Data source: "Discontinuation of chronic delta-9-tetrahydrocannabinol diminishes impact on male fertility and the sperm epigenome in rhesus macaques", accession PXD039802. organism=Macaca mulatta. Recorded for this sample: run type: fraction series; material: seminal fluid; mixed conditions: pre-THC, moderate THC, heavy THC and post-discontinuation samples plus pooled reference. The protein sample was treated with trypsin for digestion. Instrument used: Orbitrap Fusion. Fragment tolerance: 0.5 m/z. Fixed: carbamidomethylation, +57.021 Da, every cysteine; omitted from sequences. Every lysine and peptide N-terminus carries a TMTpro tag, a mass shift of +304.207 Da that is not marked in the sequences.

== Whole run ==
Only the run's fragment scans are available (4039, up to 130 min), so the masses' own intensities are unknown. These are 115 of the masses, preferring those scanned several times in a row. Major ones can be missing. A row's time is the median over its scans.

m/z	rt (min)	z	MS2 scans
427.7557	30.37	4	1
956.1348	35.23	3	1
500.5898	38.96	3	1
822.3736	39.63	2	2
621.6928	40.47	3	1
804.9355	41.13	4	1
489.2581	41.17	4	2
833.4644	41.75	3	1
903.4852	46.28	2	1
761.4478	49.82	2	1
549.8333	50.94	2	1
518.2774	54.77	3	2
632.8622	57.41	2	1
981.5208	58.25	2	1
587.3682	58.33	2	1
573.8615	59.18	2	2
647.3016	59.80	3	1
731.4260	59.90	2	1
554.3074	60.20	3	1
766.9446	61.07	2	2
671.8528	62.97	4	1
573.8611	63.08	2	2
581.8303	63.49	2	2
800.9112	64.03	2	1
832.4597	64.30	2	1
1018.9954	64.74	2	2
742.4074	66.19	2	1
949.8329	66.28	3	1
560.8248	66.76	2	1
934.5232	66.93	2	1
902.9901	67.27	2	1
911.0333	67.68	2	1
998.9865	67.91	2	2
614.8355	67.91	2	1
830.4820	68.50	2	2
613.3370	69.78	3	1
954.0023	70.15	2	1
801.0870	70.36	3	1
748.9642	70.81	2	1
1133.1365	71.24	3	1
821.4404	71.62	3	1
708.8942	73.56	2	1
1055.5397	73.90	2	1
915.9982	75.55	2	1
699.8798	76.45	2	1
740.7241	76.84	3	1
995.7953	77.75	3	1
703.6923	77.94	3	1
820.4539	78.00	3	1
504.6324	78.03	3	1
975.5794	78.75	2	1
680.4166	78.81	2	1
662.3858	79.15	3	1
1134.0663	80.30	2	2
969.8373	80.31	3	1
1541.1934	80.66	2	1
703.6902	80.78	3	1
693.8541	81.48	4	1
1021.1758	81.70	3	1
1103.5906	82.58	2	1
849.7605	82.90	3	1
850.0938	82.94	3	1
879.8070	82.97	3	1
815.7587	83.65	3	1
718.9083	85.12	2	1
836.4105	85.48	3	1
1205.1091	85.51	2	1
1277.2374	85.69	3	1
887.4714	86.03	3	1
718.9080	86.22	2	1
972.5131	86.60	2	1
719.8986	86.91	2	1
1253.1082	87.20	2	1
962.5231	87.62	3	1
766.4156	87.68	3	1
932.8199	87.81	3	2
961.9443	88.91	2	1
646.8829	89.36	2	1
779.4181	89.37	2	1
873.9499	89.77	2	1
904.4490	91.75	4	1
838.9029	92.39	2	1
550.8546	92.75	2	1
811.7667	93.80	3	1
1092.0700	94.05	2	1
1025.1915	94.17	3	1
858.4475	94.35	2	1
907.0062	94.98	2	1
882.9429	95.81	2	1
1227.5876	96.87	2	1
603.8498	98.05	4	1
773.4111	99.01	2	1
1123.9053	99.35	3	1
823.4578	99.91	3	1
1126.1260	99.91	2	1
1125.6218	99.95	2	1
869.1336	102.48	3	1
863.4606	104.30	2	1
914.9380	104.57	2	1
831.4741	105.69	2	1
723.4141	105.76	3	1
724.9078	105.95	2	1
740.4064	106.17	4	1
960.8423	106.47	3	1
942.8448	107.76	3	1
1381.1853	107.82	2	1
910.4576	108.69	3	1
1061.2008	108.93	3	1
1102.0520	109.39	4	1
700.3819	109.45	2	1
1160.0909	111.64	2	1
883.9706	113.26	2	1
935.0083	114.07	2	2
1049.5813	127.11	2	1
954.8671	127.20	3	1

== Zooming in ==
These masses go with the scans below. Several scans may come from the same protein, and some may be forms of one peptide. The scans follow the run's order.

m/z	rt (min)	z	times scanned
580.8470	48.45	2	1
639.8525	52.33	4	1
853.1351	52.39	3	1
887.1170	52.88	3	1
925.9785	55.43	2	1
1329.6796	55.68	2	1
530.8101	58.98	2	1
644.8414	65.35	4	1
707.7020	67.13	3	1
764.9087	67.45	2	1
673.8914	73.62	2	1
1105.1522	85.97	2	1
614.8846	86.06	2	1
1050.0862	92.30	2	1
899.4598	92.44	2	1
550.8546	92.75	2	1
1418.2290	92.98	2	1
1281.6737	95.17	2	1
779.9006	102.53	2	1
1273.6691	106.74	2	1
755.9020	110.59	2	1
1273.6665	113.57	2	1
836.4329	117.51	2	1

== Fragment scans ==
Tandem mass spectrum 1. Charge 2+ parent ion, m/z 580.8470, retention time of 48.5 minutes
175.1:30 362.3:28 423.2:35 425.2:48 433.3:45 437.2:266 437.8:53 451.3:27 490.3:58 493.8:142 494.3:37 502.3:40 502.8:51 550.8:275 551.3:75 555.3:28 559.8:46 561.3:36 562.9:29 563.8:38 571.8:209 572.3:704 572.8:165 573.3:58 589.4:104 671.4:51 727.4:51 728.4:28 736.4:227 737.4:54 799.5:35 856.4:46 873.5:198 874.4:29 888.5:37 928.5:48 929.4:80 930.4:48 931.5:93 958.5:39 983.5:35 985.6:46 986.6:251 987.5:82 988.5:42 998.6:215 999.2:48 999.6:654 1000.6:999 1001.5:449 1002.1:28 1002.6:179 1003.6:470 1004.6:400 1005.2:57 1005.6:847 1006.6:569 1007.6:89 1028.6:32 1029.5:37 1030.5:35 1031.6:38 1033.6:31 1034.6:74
Likeliest peptide: GQVFHLR
Estimated confidence: near certain
Source protein: Protein-glutamine gamma-glutamyltransferase 4 (TGM4, A0A5F8AHV0)
Peak identities: y1 175.1; b1 362.3; y3 425.2; b5 2+ 437.2; b2 490.3; b6 2+ 493.8; y4-NH3 555.3; a3 561.3; p-H2O 2+ 571.8; y4 572.3; b3 589.4; y5 671.4; b4 736.4; b4 isotope 737.4; y6 799.5; b5-NH3 856.4; b5 873.5; b5 isotope 874.4; b6 986.6; b6 isotope 987.5

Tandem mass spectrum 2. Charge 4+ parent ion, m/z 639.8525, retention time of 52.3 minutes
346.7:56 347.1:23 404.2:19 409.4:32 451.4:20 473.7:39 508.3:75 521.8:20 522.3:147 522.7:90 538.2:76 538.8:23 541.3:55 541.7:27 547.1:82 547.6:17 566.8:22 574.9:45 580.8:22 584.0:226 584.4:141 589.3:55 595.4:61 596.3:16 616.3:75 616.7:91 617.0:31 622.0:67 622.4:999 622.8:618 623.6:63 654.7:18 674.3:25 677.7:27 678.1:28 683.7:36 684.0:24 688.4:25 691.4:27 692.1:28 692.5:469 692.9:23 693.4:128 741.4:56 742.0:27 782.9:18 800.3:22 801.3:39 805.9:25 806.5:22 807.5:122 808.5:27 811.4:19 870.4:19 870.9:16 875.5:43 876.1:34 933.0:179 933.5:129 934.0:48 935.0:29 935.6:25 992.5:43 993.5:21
Likeliest peptide: FHVEEEGKGQDPSGK
Estimated confidence: near certain
Source protein: Phosphoglycerate kinase (PGK2, F7H0D2)
Peak identities: y1 451.4; y2 508.3; b8 3+ 522.3; b7 2+ 566.8; b10 3+ 584.0; b2 589.3; y3 595.4; y3 isotope 596.3; b11 3+ 622.4; b3 688.4; y4 692.5; y9 2+ 741.4; y5 807.5; y5 isotope 808.5; b10 2+ 875.5; b11 2+ 933.0; y6 935.6; y7 992.5; y7 isotope 993.5

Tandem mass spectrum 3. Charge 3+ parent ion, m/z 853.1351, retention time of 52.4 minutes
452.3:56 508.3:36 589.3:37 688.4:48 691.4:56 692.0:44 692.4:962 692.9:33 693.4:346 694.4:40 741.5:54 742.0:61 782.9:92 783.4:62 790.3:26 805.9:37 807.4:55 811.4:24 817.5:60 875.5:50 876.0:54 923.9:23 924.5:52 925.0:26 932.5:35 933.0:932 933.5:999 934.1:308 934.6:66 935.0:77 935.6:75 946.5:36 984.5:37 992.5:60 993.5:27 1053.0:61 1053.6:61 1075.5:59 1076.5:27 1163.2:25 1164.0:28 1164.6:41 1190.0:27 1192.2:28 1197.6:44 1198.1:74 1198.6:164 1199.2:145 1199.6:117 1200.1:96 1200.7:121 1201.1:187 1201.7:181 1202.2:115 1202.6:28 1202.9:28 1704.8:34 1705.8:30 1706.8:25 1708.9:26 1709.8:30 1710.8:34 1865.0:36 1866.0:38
Likeliest peptide: FHVEEEGKGQDPSGK picked at isotope +1
Estimated confidence: near certain
Source protein: Phosphoglycerate kinase (PGK2, F7H0D2)
Peak identities: b1 452.3; y2 508.3; b2 589.3; b3 688.4; y4 692.4; y9 2+ 741.5; b8 2+ 782.9; y10 2+ 805.9; y5 807.4; b9 2+ 811.4; b4 817.5; b10 2+ 875.5; b11-H2O 2+ 923.9; b11 2+ 933.0; b5 946.5; y13 2+ 984.5; y7 992.5; y7 isotope 993.5; y14 2+ 1053.0; b6 1075.5; b6 isotope 1076.5; b11 1865.0; b11 isotope 1866.0

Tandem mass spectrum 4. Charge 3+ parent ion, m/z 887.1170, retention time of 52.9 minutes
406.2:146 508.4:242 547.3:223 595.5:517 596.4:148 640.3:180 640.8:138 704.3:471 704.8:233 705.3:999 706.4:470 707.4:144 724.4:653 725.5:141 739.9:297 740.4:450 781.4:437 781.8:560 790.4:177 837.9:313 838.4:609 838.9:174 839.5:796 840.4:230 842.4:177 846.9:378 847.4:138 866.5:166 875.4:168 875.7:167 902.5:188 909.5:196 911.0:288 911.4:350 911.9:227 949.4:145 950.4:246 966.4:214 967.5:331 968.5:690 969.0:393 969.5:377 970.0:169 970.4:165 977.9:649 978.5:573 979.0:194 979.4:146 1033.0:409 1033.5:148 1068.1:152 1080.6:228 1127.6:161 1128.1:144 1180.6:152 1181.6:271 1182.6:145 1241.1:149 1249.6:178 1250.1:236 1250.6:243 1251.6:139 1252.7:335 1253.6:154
Likeliest peptide: TPSDHHNWQATLQN[+0.9840]ESGK
Estimated confidence: very likely
Close rivals: TPSDHHNWQATLQ[+0.9840]NESGK [long shot]
The fragments leave the site open.
Source protein: Protein-glutamine gamma-glutamyltransferase 4 (TGM4, A0A5F8AHV0)
Peak identities for the first candidate: b1 406.2; y2 508.4; b7 2+ 547.3; y3 595.5; y3 isotope 596.4; b9 2+ 704.3; b4 705.3; b4 isotope 706.4; y4 724.4; y4 isotope 725.5; b10 2+ 739.9; b11-H2O 2+ 781.4; b11 2+ 790.4; b12-H2O 2+ 837.9; y5 839.5; y5 isotope 840.4; b5 842.4; b12 2+ 846.9; y13 2+ 909.5; b13 2+ 911.4; y6 967.5; b14 2+ 968.5; y14 2+ 977.9; b15 2+ 1033.0; y7 1080.6; y17 2+ 1127.6; y8 1181.6; y8 isotope 1182.6; y9 1252.7; y9 isotope 1253.6

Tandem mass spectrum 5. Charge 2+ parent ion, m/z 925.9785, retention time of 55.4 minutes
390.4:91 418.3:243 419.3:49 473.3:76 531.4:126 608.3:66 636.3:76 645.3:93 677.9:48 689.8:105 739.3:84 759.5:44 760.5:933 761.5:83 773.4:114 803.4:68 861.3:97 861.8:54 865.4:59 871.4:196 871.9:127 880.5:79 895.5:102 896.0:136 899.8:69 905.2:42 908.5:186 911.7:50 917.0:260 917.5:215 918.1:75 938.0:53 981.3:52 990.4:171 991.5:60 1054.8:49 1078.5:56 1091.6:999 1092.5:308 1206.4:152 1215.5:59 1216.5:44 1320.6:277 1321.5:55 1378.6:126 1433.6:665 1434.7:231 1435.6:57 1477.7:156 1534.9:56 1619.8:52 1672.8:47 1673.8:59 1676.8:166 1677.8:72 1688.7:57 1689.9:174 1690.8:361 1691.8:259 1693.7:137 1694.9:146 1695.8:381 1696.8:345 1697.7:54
Likeliest peptide: ILNDTGCHYVGAAR
Estimated confidence: near certain
Source protein: Protein-glutamine gamma-glutamyltransferase 4 (TGM4, A0A5F8AHV0)
Peak identities: a1 390.4; b1 418.3; b1 isotope 419.3; y5 473.3; b2 531.4; b8 2+ 608.3; y6 636.3; b3 645.3; b9 2+ 689.8; b10 2+ 739.3; b4 760.5; b4 isotope 761.5; y7 773.4; b12 2+ 803.4; p-H2O 2+ 917.0; y9 990.4; y9 isotope 991.5; b7 1078.5; y10 1091.6; y10 isotope 1092.5; y11 1206.4; b8 1215.5; b8 isotope 1216.5; y12 1320.6; y12 isotope 1321.5; b9 1378.6; y13 1433.6; y13 isotope 1434.7; b10 1477.7; b13 1676.8; b13 isotope 1677.8

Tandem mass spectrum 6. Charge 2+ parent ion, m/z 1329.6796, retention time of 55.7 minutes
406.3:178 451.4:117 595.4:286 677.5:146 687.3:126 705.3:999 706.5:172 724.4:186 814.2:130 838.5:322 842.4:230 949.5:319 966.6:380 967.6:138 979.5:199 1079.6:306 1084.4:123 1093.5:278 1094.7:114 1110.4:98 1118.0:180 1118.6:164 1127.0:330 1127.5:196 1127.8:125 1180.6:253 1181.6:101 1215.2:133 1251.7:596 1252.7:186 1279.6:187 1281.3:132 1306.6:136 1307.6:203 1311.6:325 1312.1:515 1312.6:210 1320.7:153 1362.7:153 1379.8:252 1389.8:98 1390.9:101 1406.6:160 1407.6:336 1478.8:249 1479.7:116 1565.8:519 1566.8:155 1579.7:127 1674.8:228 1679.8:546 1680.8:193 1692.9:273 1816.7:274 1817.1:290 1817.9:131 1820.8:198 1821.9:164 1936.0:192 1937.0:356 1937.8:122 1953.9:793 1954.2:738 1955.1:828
Relative to scan 4, this peptide measures about 0.98 Da lighter. Shared peaks include scan 4's b1, b4, b5, y3 and y4.
Likeliest peptide: TPSDHHNWQATLQNESGK
Estimated confidence: near certain
Source protein: Protein-glutamine gamma-glutamyltransferase 4 (TGM4, A0A5F8AHV0)
Peak identities: b1 406.3; y1 451.4; y3 595.4; a4 677.5; b4-H2O 687.3; b4 705.3; b4 isotope 706.5; y4 724.4; y5 838.5; b5 842.4; y6-NH3 949.5; y6 966.6; y6 isotope 967.6; b6 979.5; y7 1079.6; b7 1093.5; y17 2+ 1127.0; y8 1180.6; y8 isotope 1181.6; y9 1251.7; y9 isotope 1252.7; b8 1279.6; p-H2O 2+ 1320.7; y10-NH3 1362.7; y10 1379.8; b9 1407.6; b10 1478.8; b10 isotope 1479.7; y11 1565.8; y11 isotope 1566.8; b11 1579.7; b12-H2O 1674.8; y12 1679.8; y12 isotope 1680.8; b12 1692.9; y13 1817.1; y13 isotope 1817.9; b13 1820.8; b13 isotope 1821.9; y14-H2O 1936.0; y14-NH3 1937.0; y14-NH3 isotope 1937.8; y14 1953.9

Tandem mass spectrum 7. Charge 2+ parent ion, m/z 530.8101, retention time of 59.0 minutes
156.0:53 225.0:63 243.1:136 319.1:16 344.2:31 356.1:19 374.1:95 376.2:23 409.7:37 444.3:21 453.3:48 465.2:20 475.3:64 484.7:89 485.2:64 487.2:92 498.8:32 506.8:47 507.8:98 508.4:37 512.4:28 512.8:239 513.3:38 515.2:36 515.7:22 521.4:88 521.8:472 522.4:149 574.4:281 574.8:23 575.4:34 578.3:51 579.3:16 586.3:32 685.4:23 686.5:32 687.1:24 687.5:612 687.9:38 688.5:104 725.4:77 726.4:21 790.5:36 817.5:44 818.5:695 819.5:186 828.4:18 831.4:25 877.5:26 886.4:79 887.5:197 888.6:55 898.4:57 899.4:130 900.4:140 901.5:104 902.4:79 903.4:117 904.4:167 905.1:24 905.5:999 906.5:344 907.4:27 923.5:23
Likeliest peptide: AVVLMSH
Estimated confidence: near certain
Source protein: Phosphoglycerate kinase (PGK2, F7H0D2)
Peak identities: y1 156.0; y2-H2O 225.0; y2 243.1; y3-H2O 356.1; y3 374.1; b1 376.2; b2 475.3; y4 487.2; p-H2O 2+ 521.8; b3 574.4; y5 586.3; y6 685.4; b4 687.5; a5 790.5; b5 818.5; b5 isotope 819.5; a6 877.5; b6-H2O 887.5; b6-H2O isotope 888.6; b6 905.5; b6 isotope 906.5

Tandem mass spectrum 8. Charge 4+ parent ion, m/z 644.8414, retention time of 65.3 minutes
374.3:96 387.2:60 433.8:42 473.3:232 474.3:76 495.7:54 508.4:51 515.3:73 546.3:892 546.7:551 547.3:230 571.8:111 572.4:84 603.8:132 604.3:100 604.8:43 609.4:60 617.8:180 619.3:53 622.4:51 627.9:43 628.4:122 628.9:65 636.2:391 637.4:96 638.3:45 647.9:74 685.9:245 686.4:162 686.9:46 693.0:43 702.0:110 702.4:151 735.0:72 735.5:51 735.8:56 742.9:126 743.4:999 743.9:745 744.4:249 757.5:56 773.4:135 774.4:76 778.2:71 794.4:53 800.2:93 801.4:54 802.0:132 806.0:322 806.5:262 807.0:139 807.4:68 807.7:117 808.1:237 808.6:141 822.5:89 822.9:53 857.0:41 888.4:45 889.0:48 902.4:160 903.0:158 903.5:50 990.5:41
Compared with scan 5, this peptide measures about 725.39 Da heavier. The peaks in common include that scan's y5, y6, y7 and y9.
Likeliest peptide: KEYILN[+0.9840]DTGCHYVGAAR
Estimated confidence: near certain
Source protein: Protein-glutamine gamma-glutamyltransferase 4 (TGM4, A0A5F8AHV0)
Peak identities: y4 374.3; y5 473.3; y5 isotope 474.3; y9 2+ 495.7; y10 2+ 546.3; b4 2+ 571.8; y11 2+ 603.8; b5 2+ 628.4; y6 636.2; y6 isotope 637.4; b6 2+ 685.9; b12 3+ 702.4; b7 2+ 743.4; y7 773.4; b9 2+ 822.5; b10 2+ 902.4; y9 990.5

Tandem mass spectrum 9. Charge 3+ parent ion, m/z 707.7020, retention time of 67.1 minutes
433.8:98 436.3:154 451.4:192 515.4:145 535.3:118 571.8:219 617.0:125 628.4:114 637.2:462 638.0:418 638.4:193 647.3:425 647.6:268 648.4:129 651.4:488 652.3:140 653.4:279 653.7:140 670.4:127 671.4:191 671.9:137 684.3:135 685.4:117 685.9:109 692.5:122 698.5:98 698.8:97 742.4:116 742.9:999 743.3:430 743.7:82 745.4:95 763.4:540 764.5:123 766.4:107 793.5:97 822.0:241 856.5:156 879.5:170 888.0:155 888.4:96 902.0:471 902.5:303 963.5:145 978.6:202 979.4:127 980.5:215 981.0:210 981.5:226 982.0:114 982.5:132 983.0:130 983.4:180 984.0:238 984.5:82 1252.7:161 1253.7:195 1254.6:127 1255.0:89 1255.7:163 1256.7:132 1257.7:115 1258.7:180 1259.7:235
Relative to scan 8, this peptide measures about 455.25 Da lighter. The peaks in common include scan 8's b9 2+ and b10 2+. Shifted by that mass, divided by the ion's charge: scan 8's b7 2+ to 515.4 (b3 2+ here).
Likeliest peptide: KEYILNDTGCHY
Estimated confidence: near certain
Source protein: Protein-glutamine gamma-glutamyltransferase 4 (TGM4, A0A5F8AHV0)
Peak identities: y7 2+ or b2 2+ 433.8; b3 2+ 515.4; y10 2+ or b5 2+ 628.4; y5 637.2; b11 3+ 647.3; b7 2+ 742.9; b8 2+ 793.5; b9 2+ 822.0; b10 2+ 902.0; y10 or b5 1255.7

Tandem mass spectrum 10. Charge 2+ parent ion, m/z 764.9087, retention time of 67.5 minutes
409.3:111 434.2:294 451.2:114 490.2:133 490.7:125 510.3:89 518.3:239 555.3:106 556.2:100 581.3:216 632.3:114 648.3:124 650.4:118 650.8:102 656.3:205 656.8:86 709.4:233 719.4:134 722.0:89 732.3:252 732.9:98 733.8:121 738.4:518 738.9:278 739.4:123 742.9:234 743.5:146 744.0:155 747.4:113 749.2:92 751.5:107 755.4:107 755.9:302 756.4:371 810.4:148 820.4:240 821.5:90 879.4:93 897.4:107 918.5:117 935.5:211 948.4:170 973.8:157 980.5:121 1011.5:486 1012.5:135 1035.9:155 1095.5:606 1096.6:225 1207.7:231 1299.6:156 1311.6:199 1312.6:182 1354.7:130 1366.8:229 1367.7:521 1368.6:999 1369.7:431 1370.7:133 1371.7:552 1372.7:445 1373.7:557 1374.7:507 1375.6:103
Likeliest peptide: EFQTSNPVFR
Estimated confidence: near certain
Source protein: Protein-glutamine gamma-glutamyltransferase 4 (TGM4, A0A5F8AHV0)
Peak identities: b1 434.2; y4 518.3; b2 581.3; y5 632.3; b3 709.4; y6 719.4; p-H2O 2+ 755.9; b4 810.4; y7 820.4; y7 isotope 821.5; b5-H2O 879.4; b5 897.4; y8 948.4; b6 1011.5; b6 isotope 1012.5; y9 1095.5; y9 isotope 1096.6; b8 1207.7; b9 1354.7

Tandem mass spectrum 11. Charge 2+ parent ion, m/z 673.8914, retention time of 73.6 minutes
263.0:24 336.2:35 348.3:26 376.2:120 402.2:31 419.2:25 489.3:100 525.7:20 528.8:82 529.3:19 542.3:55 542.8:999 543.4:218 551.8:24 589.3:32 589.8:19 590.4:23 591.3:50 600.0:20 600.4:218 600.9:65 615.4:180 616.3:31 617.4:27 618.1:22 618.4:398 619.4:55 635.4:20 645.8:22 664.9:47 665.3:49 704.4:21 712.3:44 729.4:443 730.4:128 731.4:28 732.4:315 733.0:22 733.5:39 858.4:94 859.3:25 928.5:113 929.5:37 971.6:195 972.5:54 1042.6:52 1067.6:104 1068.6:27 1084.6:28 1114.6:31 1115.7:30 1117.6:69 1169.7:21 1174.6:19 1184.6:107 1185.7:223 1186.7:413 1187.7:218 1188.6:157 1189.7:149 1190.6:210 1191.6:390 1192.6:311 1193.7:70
Likeliest peptide: ALENPVRPF
Estimated confidence: near certain
Source protein: Phosphoglycerate kinase (PGK2, F7H0D2)
Peak identities: y2 263.0; a1 348.3; b1 376.2; y3-NH3 402.2; y3 419.2; b2 489.3; b7 2+ 542.8; b3-H2O 600.4; y5 615.4; y5 isotope 616.3; b3 618.4; b3 isotope 619.4; p-H2O 2+ 664.9; a4 704.4; y6-NH3 712.3; y6 729.4; y6 isotope 730.4; b4 732.4; y7 858.4; y7 isotope 859.3; b6 928.5; b6 isotope 929.5; y8 971.6; y8 isotope 972.5; b7-NH3 1067.6; b7-NH3 isotope 1068.6; b7 1084.6

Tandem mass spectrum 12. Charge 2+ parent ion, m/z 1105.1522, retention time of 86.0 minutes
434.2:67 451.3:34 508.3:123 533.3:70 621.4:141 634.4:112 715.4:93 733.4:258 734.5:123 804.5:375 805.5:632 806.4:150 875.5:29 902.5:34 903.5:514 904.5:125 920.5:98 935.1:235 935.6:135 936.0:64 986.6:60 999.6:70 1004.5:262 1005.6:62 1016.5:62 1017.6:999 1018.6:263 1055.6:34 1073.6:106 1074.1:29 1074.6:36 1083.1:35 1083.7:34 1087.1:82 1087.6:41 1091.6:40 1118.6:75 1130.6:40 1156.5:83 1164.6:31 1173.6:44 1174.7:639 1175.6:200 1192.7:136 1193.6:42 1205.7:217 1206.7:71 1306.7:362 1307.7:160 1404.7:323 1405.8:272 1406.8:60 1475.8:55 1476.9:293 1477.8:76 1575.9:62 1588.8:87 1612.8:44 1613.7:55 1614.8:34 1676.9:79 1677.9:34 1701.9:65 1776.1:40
Likeliest peptide: EVTVAVTSTPN[+0.9840]AILGK
Estimated confidence: near certain
Source protein: Protein-glutamine gamma-glutamyltransferase 4 (TGM4, A0A5F8AHV0)
Peak identities: y1 451.3; y2 508.3; b2 533.3; y3 621.4; b3 634.4; b4-H2O 715.4; b4 733.4; y4 734.5; b5 804.5; y5 805.5; y5 isotope 806.4; a6 875.5; y6-H2O 902.5; b6 903.5; b6 isotope 904.5; y6 920.5; b7-H2O 986.6; y7-H2O 999.6; b7 1004.5; b7 isotope 1005.6; y7 1017.6; y7 isotope 1018.6; b8-H2O 1073.6; b8 1091.6; y8 1118.6; a9 1164.6; b9-H2O 1174.7; b9-H2O isotope 1175.6; b9 1192.7; b9 isotope 1193.6; y9 1205.7; y9 isotope 1206.7; y10 1306.7; y10 isotope 1307.7; b11 1404.7; y11 1405.8; y11 isotope 1406.8; b12 1475.8; y12 1476.9; y12 isotope 1477.8; y13 1575.9; b13 1588.8; y14 1676.9; y14 isotope 1677.9; b14 1701.9; y15 1776.1

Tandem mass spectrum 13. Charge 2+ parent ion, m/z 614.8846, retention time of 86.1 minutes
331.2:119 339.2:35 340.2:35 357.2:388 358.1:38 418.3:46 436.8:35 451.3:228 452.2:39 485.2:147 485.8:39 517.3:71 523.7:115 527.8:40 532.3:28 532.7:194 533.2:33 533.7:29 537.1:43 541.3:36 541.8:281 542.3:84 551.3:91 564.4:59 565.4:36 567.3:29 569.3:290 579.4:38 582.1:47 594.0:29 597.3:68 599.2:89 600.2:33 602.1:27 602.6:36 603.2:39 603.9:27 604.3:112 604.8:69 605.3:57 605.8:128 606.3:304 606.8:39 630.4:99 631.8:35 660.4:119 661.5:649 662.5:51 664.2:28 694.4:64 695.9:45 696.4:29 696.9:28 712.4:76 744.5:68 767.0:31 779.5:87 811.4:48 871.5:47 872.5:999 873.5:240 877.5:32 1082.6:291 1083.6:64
Likeliest peptide: LVLNQPLQ
Estimated confidence: near certain
Source protein: Protein-glutamine gamma-glutamyltransferase 4 (TGM4, A0A5F8AHV0)
Peak identities: y3-H2O 339.2; y3 357.2; y3 isotope 358.1; b1 418.3; y4 485.2; b2 517.3; y5 599.2; y5 isotope 600.2; p-H2O 2+ 606.3; b3 630.4; y6-H2O 694.4; y6 712.4; b4 744.5; y7 811.4; b5 872.5; b5 isotope 873.5; b7 1082.6; b7 isotope 1083.6

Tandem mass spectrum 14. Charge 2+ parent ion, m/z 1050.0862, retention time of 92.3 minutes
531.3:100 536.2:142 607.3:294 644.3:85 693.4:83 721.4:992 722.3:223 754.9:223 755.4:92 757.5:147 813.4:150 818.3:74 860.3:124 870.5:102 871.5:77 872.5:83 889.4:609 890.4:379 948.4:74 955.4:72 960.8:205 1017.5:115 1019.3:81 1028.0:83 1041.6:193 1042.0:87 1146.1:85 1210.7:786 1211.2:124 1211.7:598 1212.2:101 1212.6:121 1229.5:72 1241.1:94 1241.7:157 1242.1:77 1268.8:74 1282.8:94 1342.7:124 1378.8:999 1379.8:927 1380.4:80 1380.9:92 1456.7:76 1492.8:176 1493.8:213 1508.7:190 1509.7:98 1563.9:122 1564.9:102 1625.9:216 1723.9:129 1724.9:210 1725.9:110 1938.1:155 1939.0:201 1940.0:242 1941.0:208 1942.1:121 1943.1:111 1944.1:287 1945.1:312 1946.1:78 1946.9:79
Likeliest peptide: ACANPAPGSVILLENLR
Estimated confidence: near certain
Source protein: Phosphoglycerate kinase (PGK2, F7H0D2)
Peak identities: y4 531.3; b2 536.2; b3 607.3; y5 644.3; a4 693.4; b4 721.4; b4 isotope 722.3; y6 757.5; b5 818.3; y7 870.5; b6-NH3 872.5; b6 889.4; b6 isotope 890.4; y11 1210.7; b10 1229.5; b11 1342.7; y13 1378.8; y13 isotope 1379.8; y14 1492.8; y15 1563.9; y15 isotope 1564.9; y16 1723.9

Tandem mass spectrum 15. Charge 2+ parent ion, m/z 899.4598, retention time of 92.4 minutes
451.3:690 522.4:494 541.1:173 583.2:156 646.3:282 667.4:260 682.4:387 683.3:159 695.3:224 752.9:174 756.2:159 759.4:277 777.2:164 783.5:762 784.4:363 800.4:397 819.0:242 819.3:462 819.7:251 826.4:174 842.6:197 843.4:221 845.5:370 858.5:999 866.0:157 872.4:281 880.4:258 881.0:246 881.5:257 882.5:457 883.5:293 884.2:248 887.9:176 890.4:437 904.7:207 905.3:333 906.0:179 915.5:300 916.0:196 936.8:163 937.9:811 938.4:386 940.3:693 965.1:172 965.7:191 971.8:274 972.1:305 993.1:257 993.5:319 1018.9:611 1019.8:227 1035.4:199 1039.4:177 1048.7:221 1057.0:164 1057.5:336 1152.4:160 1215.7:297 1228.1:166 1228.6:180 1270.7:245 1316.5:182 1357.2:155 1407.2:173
Likeliest peptide: GQGVLVGNWTGDYQ
Estimated confidence: likely
Source protein: Protein-glutamine gamma-glutamyltransferase 4 (TGM4, A0A5F8AHV0), if the peptide is right
Peak identities: y5 583.2; b4 646.3; b5 759.4; b6 858.5; p-H2O 2+ 890.4; b7 915.5; y8 940.3; y9 1039.4; y10 1152.4; b9 1215.7

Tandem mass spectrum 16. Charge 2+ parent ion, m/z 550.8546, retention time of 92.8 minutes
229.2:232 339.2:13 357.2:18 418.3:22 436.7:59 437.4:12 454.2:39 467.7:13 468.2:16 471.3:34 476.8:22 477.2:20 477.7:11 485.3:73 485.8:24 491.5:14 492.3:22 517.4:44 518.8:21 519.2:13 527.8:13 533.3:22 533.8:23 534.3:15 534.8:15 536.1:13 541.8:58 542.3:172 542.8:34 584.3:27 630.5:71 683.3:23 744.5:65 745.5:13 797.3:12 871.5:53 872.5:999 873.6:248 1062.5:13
Relative to scan 13, the neutral mass is about 128.06 Da lighter. Shared peaks include that scan's b1, b2, b3, b4 and b5. Shifted by that mass: scan 13's y3 to 229.2 (y2 here), y4 to 357.2 (y3 here), y5 to 471.3 (y4 here), y6 to 584.3 (y5 here), y7 to 683.3 (y6 here).
Likeliest peptide: LVLNQPL
Estimated confidence: near certain
Source protein: Protein-glutamine gamma-glutamyltransferase 4 (TGM4, A0A5F8AHV0)
Peak identities: y2 229.2; y3 357.2; b1 418.3; y4-NH3 454.2; y4 471.3; b2 517.4; p-H2O 2+ 541.8; y5 584.3; b3 630.5; y6 683.3; b4 744.5; b4 isotope 745.5; b5 872.5; b5 isotope 873.6

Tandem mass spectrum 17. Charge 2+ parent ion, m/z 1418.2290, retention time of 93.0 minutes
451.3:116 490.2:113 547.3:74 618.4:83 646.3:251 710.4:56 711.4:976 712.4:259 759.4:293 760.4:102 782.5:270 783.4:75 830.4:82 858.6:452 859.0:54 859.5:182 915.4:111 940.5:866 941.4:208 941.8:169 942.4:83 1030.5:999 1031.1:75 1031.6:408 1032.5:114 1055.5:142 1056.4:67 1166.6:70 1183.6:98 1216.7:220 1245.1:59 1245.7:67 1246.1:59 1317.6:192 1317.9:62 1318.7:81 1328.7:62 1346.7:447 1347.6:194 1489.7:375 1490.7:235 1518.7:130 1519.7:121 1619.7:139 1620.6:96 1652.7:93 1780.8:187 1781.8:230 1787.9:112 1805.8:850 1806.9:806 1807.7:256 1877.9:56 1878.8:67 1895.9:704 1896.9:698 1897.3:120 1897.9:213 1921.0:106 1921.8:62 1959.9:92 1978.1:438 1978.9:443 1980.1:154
Likeliest peptide: GQGVLVGN[+0.9840]WTGDYQDGTAPYK
Estimated confidence: near certain
Source protein: Protein-glutamine gamma-glutamyltransferase 4 (TGM4, A0A5F8AHV0)
Peak identities: y1 451.3; b2 490.2; b3 547.3; a4 618.4; b4 646.3; y3 711.4; y3 isotope 712.4; b5 759.4; b5 isotope 760.4; y4 782.5; y4 isotope 783.4; a6 830.4; b6 858.6; b7 915.4; y6 940.5; y6 isotope 941.4; b8 1030.5; y7 1055.5; y7 isotope 1056.4; y8-NH3 1166.6; y8 1183.6; b9 1216.7; b10 1317.6; y9-H2O 1328.7; y9 1346.7; y9 isotope 1347.6; b12 1489.7; b12 isotope 1490.7; y11 1518.7; y11 isotope 1519.7; y12 1619.7; y12 isotope 1620.6; b13 1652.7; b14 1780.8; b14 isotope 1781.8; y13-H2O 1787.9; y13 1805.8; y13 isotope 1806.9; b15-H2O 1877.9; b15 1895.9; b15 isotope 1896.9; y14 1921.0; y14 isotope 1921.8; y15-H2O 1959.9; y15 1978.1; y15 isotope 1978.9

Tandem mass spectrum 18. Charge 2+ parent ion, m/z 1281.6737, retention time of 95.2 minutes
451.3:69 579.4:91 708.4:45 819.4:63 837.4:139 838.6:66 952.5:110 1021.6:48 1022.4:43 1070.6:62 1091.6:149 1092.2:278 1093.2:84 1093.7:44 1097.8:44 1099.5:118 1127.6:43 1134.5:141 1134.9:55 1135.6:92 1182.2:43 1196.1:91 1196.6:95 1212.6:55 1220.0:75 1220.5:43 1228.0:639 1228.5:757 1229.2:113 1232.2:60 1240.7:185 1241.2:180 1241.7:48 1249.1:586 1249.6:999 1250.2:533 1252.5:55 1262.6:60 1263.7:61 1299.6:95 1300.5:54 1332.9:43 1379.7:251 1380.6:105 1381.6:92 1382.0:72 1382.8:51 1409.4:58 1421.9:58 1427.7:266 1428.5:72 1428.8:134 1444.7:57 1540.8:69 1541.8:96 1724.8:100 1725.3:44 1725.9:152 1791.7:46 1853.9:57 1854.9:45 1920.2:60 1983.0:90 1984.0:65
Likeliest peptide: VLNNM[+15.9949]EIGASLFDEEGAK picked at isotope +1
Estimated confidence: very likely
Source protein: Phosphoglycerate kinase (PGK2, F7H0D2)
Peak identities: y1 451.3; y3 579.4; y4 708.4; y5-H2O 819.4; y5 837.4; y5 isotope 838.6; y6 952.5; b6 1021.6; y17-H2O 2+ 1070.6; y7 1099.5; b7 1134.5; y8 1212.6; b9 1262.6; y9 1299.6; y9 isotope 1300.5; y11 1427.7; b11-H2O 1444.7; y12 1540.8; b13 1724.8; b14 1853.9; b14 isotope 1854.9; b15 1983.0; b15 isotope 1984.0

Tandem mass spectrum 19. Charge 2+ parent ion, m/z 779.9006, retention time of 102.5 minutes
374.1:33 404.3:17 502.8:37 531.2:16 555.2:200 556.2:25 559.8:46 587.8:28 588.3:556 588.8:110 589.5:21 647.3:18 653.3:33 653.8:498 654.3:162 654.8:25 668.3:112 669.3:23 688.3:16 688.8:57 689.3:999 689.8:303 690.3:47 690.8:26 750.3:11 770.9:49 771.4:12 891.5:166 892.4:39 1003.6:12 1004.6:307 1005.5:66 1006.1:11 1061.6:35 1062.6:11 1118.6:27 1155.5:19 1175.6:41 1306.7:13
Likeliest peptide: VNEMIIGGGMAY
Estimated confidence: near certain
Source protein: Phosphoglycerate kinase (PGK2, F7H0D2)
Peak identities: b1 404.3; y6 555.2; y6 isotope 556.2; b3 647.3; y7 668.3; y7 isotope 669.3; p-H2O 2+ 770.9; b5 891.5; b5 isotope 892.4; b6 1004.6; b6 isotope 1005.5; b7 1061.6; b7 isotope 1062.6; b8 1118.6; b9 1175.6; b10 1306.7

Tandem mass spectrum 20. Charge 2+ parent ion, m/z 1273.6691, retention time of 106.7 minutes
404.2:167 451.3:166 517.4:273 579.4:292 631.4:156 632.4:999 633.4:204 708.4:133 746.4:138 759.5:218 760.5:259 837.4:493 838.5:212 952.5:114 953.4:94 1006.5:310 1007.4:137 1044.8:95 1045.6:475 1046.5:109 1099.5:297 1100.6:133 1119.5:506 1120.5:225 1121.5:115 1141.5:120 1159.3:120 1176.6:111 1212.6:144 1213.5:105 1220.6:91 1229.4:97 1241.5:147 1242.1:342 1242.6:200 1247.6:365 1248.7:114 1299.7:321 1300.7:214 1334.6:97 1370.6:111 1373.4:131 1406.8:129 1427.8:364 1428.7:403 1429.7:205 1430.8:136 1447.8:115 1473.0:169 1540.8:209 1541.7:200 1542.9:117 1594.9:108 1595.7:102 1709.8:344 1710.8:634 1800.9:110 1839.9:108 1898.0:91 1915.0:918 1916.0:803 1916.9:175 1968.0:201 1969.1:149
Likeliest peptide: VLN[+0.9840]NMEIGASLFDEEGAK
Estimated confidence: toss-up
Close rivals: VLNN[+0.9840]MEIGASLFDEEGAK [long shot]
The fragments leave the site open.
Source protein: Phosphoglycerate kinase (PGK2, F7H0D2)
Peak identities for the first candidate: b1 404.2; y1 451.3; b2 517.4; y3 579.4; b3 632.4; b3 isotope 633.4; y4 708.4; b4 746.4; y5 837.4; y5 isotope 838.5; y6 952.5; b6 1006.5; b6 isotope 1007.4; y7 1099.5; y7 isotope 1100.6; b7 1119.5; b7 isotope 1120.5; b8 1176.6; y8 1212.6; y8 isotope 1213.5; b9 1247.6; b9 isotope 1248.7; y9 1299.7; y9 isotope 1300.7; b10 1334.6; y10 1370.6; y11 1427.8; y11 isotope 1428.7; b11 1447.8; y12 1540.8; y12 isotope 1541.7; b12 1594.9; b12 isotope 1595.7; b13 1709.8; y14 1800.9; y15-NH3 1898.0; y15 1915.0; y15 isotope 1916.0; b15 1968.0; b15 isotope 1969.1

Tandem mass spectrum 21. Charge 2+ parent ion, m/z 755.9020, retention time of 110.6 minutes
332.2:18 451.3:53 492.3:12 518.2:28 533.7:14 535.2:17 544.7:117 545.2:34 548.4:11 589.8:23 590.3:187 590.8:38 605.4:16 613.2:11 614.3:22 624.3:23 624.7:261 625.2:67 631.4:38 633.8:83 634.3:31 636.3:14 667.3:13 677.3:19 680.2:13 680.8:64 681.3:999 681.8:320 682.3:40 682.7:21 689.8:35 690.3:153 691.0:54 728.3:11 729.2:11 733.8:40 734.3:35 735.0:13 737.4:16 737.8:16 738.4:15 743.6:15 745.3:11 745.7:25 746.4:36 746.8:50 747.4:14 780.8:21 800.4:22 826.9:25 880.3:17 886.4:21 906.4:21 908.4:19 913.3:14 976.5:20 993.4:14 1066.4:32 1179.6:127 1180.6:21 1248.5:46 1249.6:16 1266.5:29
Likeliest peptide: NVLDCCISLL
Estimated confidence: very likely
Source protein: Protein-glutamine gamma-glutamyltransferase 4 (TGM4, A0A5F8AHV0)
Peak identities: y3 332.2; b2 518.2; b3-NH3 614.3; b3 631.4; b4 746.4; p-H2O 2+ 746.8; b5 906.4; b6 1066.4; b7 1179.6; b7 isotope 1180.6; b8-H2O 1248.5; b8 1266.5

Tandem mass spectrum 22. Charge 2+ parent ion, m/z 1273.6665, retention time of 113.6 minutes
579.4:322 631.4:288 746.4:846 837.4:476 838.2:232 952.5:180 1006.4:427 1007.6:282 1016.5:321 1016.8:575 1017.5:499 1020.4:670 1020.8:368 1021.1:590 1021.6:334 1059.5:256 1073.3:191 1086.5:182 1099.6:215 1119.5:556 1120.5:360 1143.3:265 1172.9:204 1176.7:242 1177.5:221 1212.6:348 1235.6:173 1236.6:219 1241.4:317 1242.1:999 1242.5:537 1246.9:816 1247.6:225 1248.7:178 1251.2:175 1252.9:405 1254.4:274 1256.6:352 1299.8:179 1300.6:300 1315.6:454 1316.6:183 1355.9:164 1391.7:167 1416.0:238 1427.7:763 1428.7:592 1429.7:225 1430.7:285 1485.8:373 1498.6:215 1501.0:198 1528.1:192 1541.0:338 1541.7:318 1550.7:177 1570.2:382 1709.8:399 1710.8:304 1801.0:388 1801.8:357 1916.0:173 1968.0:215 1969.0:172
Likeliest peptide: VLNN[+0.9840]MEIGASLFDEEGAK
Estimated confidence: very likely
Source protein: Phosphoglycerate kinase (PGK2, F7H0D2)
Peak identities: y3 579.4; b3 631.4; b4 746.4; y5 837.4; y5 isotope 838.2; y6 952.5; b6 1006.4; b6 isotope 1007.6; y7 1099.6; b7 1119.5; b7 isotope 1120.5; b8 1176.7; b8 isotope 1177.5; y8 1212.6; b9 1247.6; b9 isotope 1248.7; y9 1299.8; y11 1427.7; y11 isotope 1428.7; b11-NH3 1430.7; y12 1541.0; b13 1709.8; b13 isotope 1710.8; y14 1801.0; y14 isotope 1801.8; y15 1916.0; b15 1968.0; b15 isotope 1969.0

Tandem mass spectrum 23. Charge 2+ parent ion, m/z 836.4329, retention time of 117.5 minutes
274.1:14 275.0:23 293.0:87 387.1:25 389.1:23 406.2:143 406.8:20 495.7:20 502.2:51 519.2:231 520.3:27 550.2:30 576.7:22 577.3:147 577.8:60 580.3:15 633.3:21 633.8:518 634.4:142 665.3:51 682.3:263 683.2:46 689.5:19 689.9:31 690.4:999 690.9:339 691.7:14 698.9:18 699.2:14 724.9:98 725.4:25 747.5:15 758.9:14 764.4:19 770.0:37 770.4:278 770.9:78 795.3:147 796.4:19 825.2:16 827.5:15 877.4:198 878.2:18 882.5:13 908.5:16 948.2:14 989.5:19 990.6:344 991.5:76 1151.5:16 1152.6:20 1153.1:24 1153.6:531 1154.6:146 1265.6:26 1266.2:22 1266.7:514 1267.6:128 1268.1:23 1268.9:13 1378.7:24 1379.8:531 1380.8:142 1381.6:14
Likeliest peptide: SEENILYLLCN
Estimated confidence: near certain
Source protein: Protein-glutamine gamma-glutamyltransferase 4 (TGM4, A0A5F8AHV0)
Peak identities: y2-H2O 275.0; y2 293.0; y3-NH3 389.1; y3 406.2; y4-NH3 502.2; y4 519.2; y4 isotope 520.3; b3-NH3 633.3; y5-NH3 665.3; y5 682.3; y5 isotope 683.2; b4 764.4; y6 795.3; y6 isotope 796.4; b5 877.4; b6 990.6; b6 isotope 991.5; b7 1153.6; b7 isotope 1154.6; b8 1266.7; b8 isotope 1267.6; b9 1379.8; b9 isotope 1380.8

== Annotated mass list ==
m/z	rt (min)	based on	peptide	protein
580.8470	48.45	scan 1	GQVFHLR	TGM4
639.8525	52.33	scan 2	FHVEEEGKGQDPSGK	PGK2
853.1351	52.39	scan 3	FHVEEEGKGQDPSGK picked at isotope +1	PGK2
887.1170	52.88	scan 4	TPSDHHNWQATLQN[+0.9840]ESGK (site uncertain)	TGM4
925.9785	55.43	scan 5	ILNDTGCHYVGAAR	TGM4
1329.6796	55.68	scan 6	TPSDHHNWQATLQNESGK	TGM4
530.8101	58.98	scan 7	AVVLMSH	PGK2
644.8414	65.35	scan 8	KEYILN[+0.9840]DTGCHYVGAAR	TGM4
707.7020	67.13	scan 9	KEYILNDTGCHY	TGM4
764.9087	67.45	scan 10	EFQTSNPVFR	TGM4
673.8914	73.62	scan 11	ALENPVRPF	PGK2
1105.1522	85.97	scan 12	EVTVAVTSTPN[+0.9840]AILGK	TGM4
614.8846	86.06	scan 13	LVLNQPLQ	TGM4
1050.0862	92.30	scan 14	ACANPAPGSVILLENLR	PGK2
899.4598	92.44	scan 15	GQGVLVGNWTGDYQ (uncertain)	TGM4, if the peptide is right
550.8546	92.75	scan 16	LVLNQPL	TGM4
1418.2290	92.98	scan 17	GQGVLVGN[+0.9840]WTGDYQDGTAPYK	TGM4
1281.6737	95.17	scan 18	VLNNM[+15.9949]EIGASLFDEEGAK picked at isotope +1	PGK2
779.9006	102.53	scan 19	VNEMIIGGGMAY	PGK2
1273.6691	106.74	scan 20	VLN[+0.9840]NMEIGASLFDEEGAK (site uncertain)	PGK2
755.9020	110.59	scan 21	NVLDCCISLL	TGM4
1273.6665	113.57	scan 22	VLNN[+0.9840]MEIGASLFDEEGAK	PGK2
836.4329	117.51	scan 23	SEENILYLLCN	TGM4

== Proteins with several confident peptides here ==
- Scans 1, 4, 5, 6, 8, 9, 10, 12, 13, 16, 17, 21 and 23: 12 peptides of Protein-glutamine gamma-glutamyltransferase 4 (TGM4, A0A5F8AHV0). These scans cover residues 28-37, 39-53, 82-115, 129-139, 156-172, 187-196 and 225-245 of its 684 residues. Scan 15 may belong here too.
- Scans 2, 3, 7, 11, 14, 18, 19, 20 and 22: 6 peptides of Phosphoglycerate kinase (PGK2, F7H0D2). These scans cover residues 37-43, 87-118, 180-188, 211-222 and 227-244 of its 377 residues.